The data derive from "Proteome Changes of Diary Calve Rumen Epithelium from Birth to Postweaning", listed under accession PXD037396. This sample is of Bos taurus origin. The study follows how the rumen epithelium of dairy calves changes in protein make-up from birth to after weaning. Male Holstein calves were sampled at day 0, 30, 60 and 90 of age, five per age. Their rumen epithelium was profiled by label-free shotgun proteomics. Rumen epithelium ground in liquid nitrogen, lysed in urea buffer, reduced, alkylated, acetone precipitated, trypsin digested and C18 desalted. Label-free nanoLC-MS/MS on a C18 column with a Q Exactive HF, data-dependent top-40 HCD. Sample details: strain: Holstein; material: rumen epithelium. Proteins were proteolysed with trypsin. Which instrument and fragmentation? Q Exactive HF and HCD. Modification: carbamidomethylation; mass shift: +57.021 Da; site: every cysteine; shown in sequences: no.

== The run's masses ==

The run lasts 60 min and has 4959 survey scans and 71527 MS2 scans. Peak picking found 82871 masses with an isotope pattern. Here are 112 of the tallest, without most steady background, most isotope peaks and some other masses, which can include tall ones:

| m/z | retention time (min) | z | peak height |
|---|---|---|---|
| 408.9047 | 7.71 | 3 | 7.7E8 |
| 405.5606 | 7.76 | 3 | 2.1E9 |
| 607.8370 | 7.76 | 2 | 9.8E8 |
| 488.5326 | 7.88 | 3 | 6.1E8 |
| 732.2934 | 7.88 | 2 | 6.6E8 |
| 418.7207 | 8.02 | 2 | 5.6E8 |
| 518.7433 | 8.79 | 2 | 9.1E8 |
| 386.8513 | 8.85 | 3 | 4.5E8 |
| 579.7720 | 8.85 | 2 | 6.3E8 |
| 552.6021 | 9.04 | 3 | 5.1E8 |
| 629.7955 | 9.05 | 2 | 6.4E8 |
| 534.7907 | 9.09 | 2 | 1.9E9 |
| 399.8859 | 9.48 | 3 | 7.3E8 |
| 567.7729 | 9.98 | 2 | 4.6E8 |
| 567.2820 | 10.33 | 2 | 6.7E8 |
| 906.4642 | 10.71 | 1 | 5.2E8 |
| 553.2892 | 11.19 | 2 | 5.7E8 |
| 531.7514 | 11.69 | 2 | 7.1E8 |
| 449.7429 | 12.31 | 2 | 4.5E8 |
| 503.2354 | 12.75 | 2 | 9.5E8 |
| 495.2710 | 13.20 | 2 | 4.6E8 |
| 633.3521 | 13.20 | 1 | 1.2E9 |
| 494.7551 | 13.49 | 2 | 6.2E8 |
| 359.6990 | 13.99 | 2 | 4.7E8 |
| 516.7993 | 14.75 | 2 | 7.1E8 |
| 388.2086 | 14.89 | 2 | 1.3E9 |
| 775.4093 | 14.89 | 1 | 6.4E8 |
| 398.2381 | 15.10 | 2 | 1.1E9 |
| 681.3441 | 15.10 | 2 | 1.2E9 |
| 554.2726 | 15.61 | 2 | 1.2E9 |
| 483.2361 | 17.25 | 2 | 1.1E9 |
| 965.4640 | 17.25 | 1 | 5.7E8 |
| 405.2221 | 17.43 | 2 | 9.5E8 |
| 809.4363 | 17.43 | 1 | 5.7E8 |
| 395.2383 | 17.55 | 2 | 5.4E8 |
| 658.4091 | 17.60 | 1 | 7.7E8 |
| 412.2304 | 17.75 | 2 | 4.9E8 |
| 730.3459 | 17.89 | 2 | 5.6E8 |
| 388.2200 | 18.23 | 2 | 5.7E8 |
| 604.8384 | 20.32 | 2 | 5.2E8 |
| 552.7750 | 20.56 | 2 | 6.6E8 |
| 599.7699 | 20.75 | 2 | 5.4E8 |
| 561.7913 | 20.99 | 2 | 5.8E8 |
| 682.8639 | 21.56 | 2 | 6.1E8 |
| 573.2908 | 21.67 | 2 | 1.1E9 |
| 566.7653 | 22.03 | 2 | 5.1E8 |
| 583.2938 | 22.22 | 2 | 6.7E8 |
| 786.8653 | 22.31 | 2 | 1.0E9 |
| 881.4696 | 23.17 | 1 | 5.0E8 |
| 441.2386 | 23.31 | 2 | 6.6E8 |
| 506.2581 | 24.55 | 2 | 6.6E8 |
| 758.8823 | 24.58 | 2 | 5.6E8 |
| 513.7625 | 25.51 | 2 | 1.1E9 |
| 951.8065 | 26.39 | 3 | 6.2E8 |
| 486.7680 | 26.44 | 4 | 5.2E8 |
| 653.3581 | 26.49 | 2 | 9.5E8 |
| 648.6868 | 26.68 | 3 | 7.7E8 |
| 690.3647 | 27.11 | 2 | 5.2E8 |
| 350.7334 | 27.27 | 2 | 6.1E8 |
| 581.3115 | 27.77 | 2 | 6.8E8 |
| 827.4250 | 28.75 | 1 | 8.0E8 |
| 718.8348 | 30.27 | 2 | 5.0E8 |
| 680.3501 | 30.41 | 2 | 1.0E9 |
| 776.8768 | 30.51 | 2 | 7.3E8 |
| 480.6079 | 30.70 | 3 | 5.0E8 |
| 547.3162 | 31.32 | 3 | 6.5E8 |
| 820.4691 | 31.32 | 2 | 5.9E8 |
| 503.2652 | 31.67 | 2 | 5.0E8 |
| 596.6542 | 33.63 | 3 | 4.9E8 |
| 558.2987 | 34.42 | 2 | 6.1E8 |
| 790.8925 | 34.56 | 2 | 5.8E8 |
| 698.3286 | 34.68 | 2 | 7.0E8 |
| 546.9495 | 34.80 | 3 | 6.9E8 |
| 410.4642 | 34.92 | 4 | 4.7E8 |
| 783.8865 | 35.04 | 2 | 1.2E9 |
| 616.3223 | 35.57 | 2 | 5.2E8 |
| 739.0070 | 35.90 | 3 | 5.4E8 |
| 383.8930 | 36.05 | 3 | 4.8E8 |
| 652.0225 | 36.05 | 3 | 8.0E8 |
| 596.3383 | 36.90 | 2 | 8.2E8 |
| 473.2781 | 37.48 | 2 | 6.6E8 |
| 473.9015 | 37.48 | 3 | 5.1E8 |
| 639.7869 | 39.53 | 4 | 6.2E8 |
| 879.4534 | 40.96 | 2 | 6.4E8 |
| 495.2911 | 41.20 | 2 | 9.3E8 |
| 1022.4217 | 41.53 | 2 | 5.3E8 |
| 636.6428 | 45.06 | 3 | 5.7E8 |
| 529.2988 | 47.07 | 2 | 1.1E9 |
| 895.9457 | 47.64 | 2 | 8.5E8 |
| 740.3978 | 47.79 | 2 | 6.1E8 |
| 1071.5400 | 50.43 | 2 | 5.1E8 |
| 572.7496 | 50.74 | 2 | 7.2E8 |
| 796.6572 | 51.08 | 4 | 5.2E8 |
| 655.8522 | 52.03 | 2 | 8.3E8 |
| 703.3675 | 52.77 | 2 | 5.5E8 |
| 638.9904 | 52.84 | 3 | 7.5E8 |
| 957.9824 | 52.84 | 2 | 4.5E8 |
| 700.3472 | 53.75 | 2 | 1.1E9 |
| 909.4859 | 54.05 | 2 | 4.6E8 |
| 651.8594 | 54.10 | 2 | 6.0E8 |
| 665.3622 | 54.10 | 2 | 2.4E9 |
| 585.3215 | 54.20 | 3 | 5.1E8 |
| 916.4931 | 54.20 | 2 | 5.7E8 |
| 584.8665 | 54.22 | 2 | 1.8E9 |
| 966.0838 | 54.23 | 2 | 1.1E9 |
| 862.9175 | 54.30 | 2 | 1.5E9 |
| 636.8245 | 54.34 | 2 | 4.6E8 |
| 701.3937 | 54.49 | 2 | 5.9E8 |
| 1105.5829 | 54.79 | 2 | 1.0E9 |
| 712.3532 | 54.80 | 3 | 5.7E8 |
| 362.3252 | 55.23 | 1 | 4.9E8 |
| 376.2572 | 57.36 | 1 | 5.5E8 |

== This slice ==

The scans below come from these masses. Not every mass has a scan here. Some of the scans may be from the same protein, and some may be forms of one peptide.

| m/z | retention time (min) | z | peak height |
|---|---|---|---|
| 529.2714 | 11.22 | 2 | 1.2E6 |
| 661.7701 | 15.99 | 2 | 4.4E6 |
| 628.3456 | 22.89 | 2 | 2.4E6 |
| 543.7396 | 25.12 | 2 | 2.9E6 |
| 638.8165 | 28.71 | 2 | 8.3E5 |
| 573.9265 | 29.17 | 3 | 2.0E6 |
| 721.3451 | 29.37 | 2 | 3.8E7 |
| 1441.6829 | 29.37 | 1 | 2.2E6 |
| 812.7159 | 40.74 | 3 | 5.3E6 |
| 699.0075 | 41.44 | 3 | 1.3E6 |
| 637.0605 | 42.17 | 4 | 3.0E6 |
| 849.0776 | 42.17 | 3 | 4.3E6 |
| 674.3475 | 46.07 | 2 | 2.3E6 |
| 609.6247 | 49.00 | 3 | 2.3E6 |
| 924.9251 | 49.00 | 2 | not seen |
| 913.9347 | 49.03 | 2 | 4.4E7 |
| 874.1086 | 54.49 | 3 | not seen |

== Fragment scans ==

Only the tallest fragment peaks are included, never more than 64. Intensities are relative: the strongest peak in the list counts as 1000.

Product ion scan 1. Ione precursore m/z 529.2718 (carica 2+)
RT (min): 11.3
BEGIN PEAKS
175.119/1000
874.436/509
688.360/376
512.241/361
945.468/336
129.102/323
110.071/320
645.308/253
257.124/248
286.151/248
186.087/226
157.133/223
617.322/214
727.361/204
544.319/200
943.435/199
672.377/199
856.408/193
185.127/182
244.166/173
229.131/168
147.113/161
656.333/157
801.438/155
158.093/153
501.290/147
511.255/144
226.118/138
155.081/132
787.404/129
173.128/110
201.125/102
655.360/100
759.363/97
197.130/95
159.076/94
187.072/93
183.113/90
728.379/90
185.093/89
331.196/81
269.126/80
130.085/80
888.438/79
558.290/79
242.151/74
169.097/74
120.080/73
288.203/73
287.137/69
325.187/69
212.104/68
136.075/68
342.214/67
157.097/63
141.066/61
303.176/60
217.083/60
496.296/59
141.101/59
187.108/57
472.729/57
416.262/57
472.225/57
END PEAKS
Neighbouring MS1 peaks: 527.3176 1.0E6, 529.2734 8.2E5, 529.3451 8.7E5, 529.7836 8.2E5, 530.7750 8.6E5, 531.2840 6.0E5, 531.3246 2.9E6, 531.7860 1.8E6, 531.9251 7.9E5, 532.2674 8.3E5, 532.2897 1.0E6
Sequence: LSEACAHLR with an M+1 precursor [very likely, 90%]
Source protein: Chronophin (PDXP, Q3ZBF9)
Fragment annotation: 175.119 is y1, 288.203 is y2, 496.296 is y4, 656.333 is y5, 727.361 is y6, 856.408 is y7, 943.435 is y8, 472.225 is y8(2+), 201.125 is b2, 158.093 is y1-17, 183.113 is b2-18, 173.128 is a2, 110.071 is imm. H, 472.729 is y8(2+)+i

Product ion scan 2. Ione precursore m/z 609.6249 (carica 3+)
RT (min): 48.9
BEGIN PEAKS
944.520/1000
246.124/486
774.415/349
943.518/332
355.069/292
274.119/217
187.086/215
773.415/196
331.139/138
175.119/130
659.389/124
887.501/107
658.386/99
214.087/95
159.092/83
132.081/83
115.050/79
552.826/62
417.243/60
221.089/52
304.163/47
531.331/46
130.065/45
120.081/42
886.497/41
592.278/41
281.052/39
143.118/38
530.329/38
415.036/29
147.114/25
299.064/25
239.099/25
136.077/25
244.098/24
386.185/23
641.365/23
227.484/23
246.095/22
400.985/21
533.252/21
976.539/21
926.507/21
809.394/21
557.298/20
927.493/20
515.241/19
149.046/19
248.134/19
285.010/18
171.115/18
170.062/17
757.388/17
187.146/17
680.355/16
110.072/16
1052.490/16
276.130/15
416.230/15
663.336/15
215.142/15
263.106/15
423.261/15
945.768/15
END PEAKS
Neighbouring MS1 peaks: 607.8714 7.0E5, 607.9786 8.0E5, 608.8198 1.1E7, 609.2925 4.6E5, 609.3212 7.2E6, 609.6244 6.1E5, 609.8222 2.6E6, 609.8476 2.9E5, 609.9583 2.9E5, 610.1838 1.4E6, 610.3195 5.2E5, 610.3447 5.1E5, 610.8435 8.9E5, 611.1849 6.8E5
Sequence: QAWFIENEEQEYIK [very likely, 90%]
Source protein: Annexin A1 (ANXA1, P46193)
Fragment annotation: 147.114 is y1, 423.261 is y3, 680.355 is y5, 809.394 is y6, 1052.490 is y8, 386.185 is b3, 533.252 is b4, 663.336 is y5-17, 515.241 is b4-18, 120.081 is imm. F, 136.077 is imm. Y, 159.092 is imm. W
Probably mixed in: SWGIDQIIER, 2+, precursor 608.82. Ions: 175.119 is y1, 274.119 is b2, 304.163 is y2, 331.139 is b3, 417.243 is y3, 530.329 is y4, 658.386 is y5, 773.415 is y6, 886.497 is y7, 943.518 is y8

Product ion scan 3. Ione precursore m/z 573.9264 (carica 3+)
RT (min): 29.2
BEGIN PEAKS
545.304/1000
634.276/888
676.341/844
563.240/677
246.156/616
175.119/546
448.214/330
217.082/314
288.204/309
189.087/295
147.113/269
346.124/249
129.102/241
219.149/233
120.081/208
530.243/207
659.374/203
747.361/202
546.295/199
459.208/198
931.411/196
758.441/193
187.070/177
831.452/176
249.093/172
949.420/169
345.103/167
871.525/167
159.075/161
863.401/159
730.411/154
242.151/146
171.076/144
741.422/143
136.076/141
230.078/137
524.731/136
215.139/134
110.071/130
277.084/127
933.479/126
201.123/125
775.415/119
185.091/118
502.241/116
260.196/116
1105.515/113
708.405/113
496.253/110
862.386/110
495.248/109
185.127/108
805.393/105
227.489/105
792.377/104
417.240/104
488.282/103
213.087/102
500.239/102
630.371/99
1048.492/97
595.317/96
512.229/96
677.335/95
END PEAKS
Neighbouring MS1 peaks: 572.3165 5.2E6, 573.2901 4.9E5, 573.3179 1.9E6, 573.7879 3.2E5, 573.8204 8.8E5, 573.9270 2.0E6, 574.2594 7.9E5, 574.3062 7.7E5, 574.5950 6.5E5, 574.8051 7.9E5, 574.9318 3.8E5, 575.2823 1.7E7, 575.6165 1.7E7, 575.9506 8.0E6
Sequence: SEELAVNDDLADSDAR [near certain, 99%]
Source protein: Annexin A1 (ANXA1, P46193)
Fragment annotation: 175.119 is y1, 246.156 is y2, 448.214 is y4, 563.240 is y5, 634.276 is y6, 747.361 is y7, 862.386 is y8, 217.082 is b2, 346.124 is b3, 459.208 is b4, 530.243 is b5, 512.229 is b5-18, 189.087 is a2, 345.103 is NDD internal

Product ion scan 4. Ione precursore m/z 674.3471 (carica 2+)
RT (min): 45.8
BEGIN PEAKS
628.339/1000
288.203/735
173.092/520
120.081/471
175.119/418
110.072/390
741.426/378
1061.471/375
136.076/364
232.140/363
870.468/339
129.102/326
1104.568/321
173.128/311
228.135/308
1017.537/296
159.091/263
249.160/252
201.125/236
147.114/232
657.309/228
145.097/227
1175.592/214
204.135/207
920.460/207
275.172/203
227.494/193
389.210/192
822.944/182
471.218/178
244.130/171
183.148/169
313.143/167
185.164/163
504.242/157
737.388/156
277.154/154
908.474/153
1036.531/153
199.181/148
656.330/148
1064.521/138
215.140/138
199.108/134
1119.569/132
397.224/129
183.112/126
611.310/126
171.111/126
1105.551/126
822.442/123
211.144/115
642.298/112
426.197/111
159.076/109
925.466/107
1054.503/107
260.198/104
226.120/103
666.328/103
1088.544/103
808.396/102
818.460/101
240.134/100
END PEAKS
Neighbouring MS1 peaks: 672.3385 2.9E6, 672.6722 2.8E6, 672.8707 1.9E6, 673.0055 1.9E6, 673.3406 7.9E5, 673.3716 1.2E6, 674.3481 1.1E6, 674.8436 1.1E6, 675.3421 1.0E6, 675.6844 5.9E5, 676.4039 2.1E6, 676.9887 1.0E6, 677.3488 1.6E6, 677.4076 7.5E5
Sequence: TAASFELPALDGR [near certain, 99%]
Source protein: Collagen type XVIII alpha 1 chain (COL18A1, F1N6W9)
Fragment annotation: 175.119 is y1, 232.140 is y2, 628.339 is y6, 741.426 is y7, 870.468 is y8, 1017.537 is y9, 1104.568 is y10, 173.092 is b2, 244.130 is b3, 611.310 is y6-17, 226.120 is b3-18, 145.097 is a2, 120.081 is imm. F

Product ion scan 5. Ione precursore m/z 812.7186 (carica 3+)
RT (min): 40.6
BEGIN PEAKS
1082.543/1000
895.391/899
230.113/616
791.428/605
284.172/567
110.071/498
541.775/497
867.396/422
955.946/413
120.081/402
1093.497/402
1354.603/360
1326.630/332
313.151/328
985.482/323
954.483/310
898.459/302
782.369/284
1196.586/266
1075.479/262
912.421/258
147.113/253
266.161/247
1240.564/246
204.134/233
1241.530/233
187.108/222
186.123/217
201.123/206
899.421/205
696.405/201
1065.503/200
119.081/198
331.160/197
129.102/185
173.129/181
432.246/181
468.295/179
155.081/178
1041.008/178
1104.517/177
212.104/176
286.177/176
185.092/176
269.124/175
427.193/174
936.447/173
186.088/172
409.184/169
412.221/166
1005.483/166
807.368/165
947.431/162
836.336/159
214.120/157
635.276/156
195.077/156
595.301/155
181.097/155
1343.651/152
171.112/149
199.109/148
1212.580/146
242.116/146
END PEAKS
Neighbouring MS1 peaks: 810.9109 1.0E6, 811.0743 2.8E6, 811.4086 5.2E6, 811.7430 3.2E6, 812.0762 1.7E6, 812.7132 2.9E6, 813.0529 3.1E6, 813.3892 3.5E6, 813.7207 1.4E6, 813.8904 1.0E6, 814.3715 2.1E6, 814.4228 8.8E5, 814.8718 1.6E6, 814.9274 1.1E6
Sequence: unknown

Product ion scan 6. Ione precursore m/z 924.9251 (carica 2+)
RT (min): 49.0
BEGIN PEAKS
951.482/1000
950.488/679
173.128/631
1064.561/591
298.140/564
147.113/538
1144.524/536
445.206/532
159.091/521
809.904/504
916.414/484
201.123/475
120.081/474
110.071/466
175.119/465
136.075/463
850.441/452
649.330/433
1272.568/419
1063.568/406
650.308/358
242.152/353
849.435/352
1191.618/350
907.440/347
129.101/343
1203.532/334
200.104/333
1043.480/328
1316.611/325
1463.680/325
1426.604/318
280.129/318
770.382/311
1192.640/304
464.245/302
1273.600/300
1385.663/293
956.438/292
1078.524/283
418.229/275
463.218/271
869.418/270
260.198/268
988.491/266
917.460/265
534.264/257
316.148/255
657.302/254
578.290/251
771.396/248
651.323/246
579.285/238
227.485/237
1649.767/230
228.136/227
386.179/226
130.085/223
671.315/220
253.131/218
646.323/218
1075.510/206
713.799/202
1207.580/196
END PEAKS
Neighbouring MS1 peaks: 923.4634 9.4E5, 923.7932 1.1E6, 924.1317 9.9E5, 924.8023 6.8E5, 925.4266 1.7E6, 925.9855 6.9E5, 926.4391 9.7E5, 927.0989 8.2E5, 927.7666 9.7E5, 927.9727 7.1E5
Sequence: QAWFIENEEQEYIK + a sodium ion in place of a proton (+21.982 Da) (site open) [very likely, 90%]
Source protein: Annexin A1 (ANXA1, P46193)
Fragment annotation: 147.113 is y1, 260.198 is y2, 1203.532 is y9, 1316.611 is y10, 1463.680 is y11, 1649.767 is y12, 200.104 is b2, 386.179 is b3, 646.323 is b5, 1426.604 is b11, 129.101 is y1-18, 130.085 is y1-17, 916.414 is precursor-17(2+), 120.081 is imm. F, 136.075 is imm. Y, 159.091 is imm. W

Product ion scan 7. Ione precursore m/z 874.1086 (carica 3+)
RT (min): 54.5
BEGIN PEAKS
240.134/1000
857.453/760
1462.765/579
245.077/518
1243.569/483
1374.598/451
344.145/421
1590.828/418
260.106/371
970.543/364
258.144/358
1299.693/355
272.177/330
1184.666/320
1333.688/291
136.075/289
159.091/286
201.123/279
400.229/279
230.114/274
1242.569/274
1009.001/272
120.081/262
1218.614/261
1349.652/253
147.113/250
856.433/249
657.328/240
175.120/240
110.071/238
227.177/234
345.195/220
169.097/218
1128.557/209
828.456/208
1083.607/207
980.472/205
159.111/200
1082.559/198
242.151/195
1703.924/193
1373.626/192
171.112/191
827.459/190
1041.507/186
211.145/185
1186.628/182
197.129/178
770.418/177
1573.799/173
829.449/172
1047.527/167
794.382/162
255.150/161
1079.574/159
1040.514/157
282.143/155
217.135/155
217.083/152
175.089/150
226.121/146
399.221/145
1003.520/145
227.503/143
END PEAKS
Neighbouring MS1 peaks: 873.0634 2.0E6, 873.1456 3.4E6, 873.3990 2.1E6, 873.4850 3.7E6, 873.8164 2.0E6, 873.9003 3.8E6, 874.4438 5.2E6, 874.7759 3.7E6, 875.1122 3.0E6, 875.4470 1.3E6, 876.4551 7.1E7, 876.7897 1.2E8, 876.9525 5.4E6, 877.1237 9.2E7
Sequence: DEVLFPSWEALFSGSEGQLKPGAR [very likely, 90%]
Source protein: Collagen type XVIII alpha 1 chain (COL18A1, F1N6W9)
Fragment annotation: 175.120 is y1, 400.229 is y4, 1186.628 is y12, 1333.688 is y13, 1009.001 is y19(2+), 1082.559 is y20(2+), 245.077 is b2, 344.145 is b3, 217.083 is a2, 120.081 is imm. F, 159.091 is imm. W

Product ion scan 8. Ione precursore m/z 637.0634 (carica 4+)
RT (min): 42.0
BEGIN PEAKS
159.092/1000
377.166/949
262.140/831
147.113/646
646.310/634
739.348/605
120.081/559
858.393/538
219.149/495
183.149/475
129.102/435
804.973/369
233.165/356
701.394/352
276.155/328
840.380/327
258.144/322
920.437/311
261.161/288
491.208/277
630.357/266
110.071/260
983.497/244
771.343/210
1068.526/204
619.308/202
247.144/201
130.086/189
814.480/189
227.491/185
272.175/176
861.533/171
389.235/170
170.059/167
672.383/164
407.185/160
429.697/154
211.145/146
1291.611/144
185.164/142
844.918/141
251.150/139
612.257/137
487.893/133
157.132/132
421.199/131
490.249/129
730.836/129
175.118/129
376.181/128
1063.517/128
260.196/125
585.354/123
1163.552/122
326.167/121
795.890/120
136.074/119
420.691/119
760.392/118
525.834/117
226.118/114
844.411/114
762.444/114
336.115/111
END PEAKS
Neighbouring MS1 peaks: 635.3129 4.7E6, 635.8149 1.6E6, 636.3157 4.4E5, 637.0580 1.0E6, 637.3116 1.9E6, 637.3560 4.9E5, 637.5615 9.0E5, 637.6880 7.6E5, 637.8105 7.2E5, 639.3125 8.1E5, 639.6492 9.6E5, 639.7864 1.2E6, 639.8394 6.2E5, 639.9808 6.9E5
Sequence: FVIHCNSPIWGADKCEELLEK [near certain, 99%]
Source protein: Core histone macro-H2A (MACROH2A1, A0AAA9TLZ5)
Fragment annotation: 147.113 is y1, 276.155 is y2, 389.235 is y3, 760.392 is y6, 920.437 is y7, 1163.552 is y9, 1291.611 is y11, 646.310 is y11(2+), 739.348 is y12(2+), 795.890 is y13(2+), 844.411 is y14(2+), 247.144 is b2, 771.343 is b6, 858.393 is b7, 429.697 is b7(2+), 1068.526 is b9, 129.102 is y1-18, 130.086 is y1-17, 258.144 is y2-18, 730.836 is y12-17(2+), 840.380 is b7-18, 420.691 is b7-18(2+), 219.149 is a2, 183.149 is PI-28 internal, 211.145 is PI internal, 251.150 is IH internal, 110.071 is imm. H, 120.081 is imm. F, 159.092 is imm. W, 844.918 is y14(2+)+i

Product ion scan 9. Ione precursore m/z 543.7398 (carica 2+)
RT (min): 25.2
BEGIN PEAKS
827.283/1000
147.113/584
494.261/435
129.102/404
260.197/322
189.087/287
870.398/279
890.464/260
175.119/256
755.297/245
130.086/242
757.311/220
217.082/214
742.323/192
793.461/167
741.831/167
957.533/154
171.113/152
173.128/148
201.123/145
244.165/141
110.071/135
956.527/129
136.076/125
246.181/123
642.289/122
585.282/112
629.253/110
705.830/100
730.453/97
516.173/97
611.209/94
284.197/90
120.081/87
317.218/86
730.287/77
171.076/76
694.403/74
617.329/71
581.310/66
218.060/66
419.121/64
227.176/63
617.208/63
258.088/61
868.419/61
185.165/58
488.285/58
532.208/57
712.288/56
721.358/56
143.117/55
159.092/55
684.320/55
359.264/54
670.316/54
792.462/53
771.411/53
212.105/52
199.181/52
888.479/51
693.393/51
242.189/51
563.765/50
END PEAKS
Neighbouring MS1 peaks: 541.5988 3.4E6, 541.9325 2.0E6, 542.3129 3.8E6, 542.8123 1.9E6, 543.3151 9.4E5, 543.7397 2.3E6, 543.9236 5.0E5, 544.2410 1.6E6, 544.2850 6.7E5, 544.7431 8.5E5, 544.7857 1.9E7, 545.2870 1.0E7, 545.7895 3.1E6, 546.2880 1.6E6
Sequence: SEIDMNDIK and a sodium ion in place of a proton (+21.982 Da), position not fixed by the fragments [very likely, 90%]
Source protein: Annexin A1 (ANXA1, P46193)
Fragment annotation: 147.113 is y1, 260.197 is y2, 642.289 is y5, 757.311 is y6, 870.398 is y7, 217.082 is b2, 827.283 is b7, 129.102 is y1-18, 130.086 is y1-17, 189.087 is a2

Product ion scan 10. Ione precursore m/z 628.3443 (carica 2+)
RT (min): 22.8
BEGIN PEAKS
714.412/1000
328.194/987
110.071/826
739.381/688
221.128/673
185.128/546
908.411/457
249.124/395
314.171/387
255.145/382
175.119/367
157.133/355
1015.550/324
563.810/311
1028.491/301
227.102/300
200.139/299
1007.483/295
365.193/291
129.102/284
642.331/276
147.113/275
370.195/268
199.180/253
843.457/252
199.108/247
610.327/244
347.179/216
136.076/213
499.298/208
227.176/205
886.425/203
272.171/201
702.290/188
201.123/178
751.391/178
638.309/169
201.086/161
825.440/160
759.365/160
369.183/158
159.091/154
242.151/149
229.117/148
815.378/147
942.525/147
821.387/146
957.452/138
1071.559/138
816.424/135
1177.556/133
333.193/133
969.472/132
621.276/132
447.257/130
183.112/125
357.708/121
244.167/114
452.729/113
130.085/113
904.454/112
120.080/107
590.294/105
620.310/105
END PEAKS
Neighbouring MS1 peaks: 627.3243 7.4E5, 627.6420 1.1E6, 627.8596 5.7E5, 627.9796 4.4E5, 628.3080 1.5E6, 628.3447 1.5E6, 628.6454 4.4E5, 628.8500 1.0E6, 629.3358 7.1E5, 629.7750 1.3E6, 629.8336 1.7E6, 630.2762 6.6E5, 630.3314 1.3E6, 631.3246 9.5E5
Sequence: LAEVEPGLTAQK [near certain, 98%]
Source protein: Syndecan-1 (SDC1, Q08DZ5)
Fragment annotation: 147.113 is y1, 447.257 is y4, 714.412 is y7, 357.708 is y7(2+), 843.457 is y8, 942.525 is y9, 1071.559 is y10, 185.128 is b2, 314.171 is b3, 129.102 is y1-18, 130.085 is y1-17, 825.440 is y8-18, 157.133 is a2

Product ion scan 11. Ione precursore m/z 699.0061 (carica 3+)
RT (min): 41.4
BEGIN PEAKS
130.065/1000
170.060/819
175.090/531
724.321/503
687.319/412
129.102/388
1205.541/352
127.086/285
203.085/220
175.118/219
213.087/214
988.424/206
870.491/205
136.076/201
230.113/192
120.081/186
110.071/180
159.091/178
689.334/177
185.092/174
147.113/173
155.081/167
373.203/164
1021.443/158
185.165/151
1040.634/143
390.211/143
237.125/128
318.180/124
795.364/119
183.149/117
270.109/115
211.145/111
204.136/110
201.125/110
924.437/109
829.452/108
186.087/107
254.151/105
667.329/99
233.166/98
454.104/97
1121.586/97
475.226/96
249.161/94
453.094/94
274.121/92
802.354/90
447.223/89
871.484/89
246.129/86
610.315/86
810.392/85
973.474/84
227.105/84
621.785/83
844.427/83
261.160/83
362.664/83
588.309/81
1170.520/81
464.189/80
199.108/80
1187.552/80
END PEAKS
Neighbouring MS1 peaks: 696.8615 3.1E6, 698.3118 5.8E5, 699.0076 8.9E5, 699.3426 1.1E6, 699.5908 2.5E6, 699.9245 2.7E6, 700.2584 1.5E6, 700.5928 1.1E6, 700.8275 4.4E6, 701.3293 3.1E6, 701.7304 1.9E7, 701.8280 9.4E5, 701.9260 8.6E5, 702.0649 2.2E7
Sequence: AMEGIFIKPSPEAPGGHDEL [very likely, 90%]
Source protein: Stromal cell-derived factor 2-like protein 1 (SDF2L1, Q3T083)
Fragment annotation: 724.321 is y7, 362.664 is y7(2+), 795.364 is y8, 1021.443 is y10, 1205.541 is y12, 667.329 is y13(2+), 203.085 is b2, 1187.552 is y12-18, 973.474 is b19-18(2+), 175.090 is a2, 318.180 is GIF internal, 447.223 is EGIF internal, 464.189 is PGGHD internal, 110.071 is imm. H, 120.081 is imm. F

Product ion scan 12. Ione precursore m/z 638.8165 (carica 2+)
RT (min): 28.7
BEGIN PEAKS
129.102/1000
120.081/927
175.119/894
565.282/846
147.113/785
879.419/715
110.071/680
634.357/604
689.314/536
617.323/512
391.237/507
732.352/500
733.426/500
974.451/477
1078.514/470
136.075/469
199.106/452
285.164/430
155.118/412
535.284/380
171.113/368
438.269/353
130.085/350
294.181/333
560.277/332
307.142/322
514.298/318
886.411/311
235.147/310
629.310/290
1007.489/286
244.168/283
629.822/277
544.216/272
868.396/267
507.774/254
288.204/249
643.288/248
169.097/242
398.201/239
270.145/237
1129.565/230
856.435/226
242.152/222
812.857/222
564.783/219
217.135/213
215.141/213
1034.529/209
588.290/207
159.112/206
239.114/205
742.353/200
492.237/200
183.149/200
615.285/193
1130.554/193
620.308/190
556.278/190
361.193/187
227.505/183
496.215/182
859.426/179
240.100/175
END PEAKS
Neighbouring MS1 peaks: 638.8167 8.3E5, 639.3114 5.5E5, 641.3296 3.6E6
Sequence: TPAQFDAEELR [very likely, 90%]
Source protein: Annexin A1 (ANXA1, P46193)
Fragment annotation: 175.119 is y1, 288.204 is y2, 617.323 is y5, 732.352 is y6, 879.419 is y7, 1007.489 is y8, 1078.514 is y9, 588.290 is y10(2+), 199.106 is b2, 270.145 is b3, 398.201 is b4, 171.113 is a2, 242.152 is a3, 120.081 is imm. F

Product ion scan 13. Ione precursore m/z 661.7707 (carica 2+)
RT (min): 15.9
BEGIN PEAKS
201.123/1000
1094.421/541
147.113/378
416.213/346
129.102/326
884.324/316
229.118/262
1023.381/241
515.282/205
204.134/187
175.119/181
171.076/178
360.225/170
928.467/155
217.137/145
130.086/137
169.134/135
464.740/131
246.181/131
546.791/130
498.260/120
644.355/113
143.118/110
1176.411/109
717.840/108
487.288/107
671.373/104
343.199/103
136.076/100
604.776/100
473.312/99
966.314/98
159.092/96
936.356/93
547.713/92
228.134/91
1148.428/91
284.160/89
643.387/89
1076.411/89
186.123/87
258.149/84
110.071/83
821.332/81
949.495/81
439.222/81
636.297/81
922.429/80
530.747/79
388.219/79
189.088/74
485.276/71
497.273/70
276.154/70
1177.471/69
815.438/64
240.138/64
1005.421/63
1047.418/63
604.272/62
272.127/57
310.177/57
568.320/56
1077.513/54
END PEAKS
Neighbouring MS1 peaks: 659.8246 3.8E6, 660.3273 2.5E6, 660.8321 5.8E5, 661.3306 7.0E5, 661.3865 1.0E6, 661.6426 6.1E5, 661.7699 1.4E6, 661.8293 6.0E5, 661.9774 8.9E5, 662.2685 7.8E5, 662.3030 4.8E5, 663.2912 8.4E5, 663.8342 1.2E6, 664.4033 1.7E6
Sequence: DIASDTSGDYEK with a sodium ion in place of a proton (+21.982 Da) (unlocalised) [very likely, 90%]
Source protein: Annexin A1 (ANXA1, P46193)
Fragment annotation: 147.113 is y1, 276.154 is y2, 439.222 is y3, 936.356 is y8, 1023.381 is y9, 1094.421 is y10, 547.713 is y10(2+), 229.118 is b2, 884.324 is b9, 1176.411 is b11, 129.102 is y1-18, 130.086 is y1-17, 258.149 is y2-18, 1076.411 is y10-18, 201.123 is a2, 1148.428 is a11, 136.076 is imm. Y

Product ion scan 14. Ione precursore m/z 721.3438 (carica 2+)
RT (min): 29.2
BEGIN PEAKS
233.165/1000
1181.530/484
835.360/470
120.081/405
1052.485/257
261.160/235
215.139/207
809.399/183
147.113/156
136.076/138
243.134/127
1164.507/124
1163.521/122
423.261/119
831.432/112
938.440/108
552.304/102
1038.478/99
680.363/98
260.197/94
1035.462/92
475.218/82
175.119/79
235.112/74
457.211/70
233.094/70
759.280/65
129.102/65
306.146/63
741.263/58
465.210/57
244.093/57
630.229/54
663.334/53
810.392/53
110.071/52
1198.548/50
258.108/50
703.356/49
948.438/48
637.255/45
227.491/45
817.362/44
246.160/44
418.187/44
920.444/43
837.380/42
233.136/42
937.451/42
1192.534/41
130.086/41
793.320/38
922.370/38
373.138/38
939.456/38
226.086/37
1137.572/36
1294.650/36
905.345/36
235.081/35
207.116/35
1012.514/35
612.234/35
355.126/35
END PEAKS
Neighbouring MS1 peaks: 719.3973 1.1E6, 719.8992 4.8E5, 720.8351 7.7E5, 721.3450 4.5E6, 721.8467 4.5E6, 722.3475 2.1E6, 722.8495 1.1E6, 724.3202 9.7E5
Compared with scan 2, this peptide measures about 385.18 Da lighter. Shared peaks include that scan's y1, y3, y5, y6 and y8.
Sequence: FIENEEQEYIK [near certain, 99%]
Source protein: Annexin A1 (ANXA1, P46193)
Fragment annotation: 147.113 is y1, 260.197 is y2, 423.261 is y3, 552.304 is y4, 680.363 is y5, 809.399 is y6, 938.440 is y7, 1052.485 is y8, 1181.530 is y9, 261.160 is b2, 129.102 is y1-18, 130.086 is y1-17, 663.334 is y5-17, 920.444 is y7-18, 1035.462 is y8-17, 1163.521 is y9-18, 233.165 is a2, 215.139 is IE-28 internal, 243.134 is IE internal, 244.093 is EN internal, 258.108 is EQ internal, 355.126 is ENE-18 internal, 373.138 is ENE internal, 120.081 is imm. F, 136.076 is imm. Y

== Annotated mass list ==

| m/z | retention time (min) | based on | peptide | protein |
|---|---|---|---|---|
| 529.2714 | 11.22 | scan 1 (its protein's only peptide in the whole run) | LSEACAHLR with an M+1 precursor | PDXP (rests on one peptide) |
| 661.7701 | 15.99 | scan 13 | DIASDTSGDYEK with a sodium ion in place of a proton (+21.982 Da); the site is not settled | ANXA1 |
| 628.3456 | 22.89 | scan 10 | LAEVEPGLTAQK | SDC1 |
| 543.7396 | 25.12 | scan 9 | SEIDMNDIK + a sodium ion in place of a proton (+21.982 Da) (site open) | ANXA1 |
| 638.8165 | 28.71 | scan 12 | TPAQFDAEELR | ANXA1 |
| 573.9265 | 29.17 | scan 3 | SEELAVNDDLADSDAR | ANXA1 |
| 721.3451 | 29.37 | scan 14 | FIENEEQEYIK | ANXA1 |
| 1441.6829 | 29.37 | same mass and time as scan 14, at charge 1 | FIENEEQEYIK | ANXA1 |
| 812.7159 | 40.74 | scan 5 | unknown | - |
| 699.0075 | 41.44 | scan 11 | AMEGIFIKPSPEAPGGHDEL | SDF2L1 |
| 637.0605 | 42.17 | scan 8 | FVIHCNSPIWGADKCEELLEK | MACROH2A1 |
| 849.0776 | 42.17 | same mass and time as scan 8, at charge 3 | FVIHCNSPIWGADKCEELLEK | MACROH2A1 |
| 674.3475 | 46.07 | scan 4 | TAASFELPALDGR | COL18A1 |
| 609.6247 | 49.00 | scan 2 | QAWFIENEEQEYIK | ANXA1 |
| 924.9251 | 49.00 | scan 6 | QAWFIENEEQEYIK and a sodium ion in place of a proton (+21.982 Da), position not fixed by the fragments | ANXA1 |
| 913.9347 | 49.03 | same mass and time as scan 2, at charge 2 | QAWFIENEEQEYIK | ANXA1 |
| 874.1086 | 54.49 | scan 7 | DEVLFPSWEALFSGSEGQLKPGAR | COL18A1 |

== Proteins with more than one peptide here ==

- Scans 2, 3, 6, 9, 12, 13 and 14: 6 peptides of Annexin A1 (ANXA1, P46193). These scans cover residues 10-23, 114-124, 167-178, 189-204 and 304-312 of its 346 residues.
- Scans 4 and 7: 2 peptides of Collagen type XVIII alpha 1 chain (COL18A1, F1N6W9). These scans cover residues 582-594 and 1653-1676 of its 1761 residues.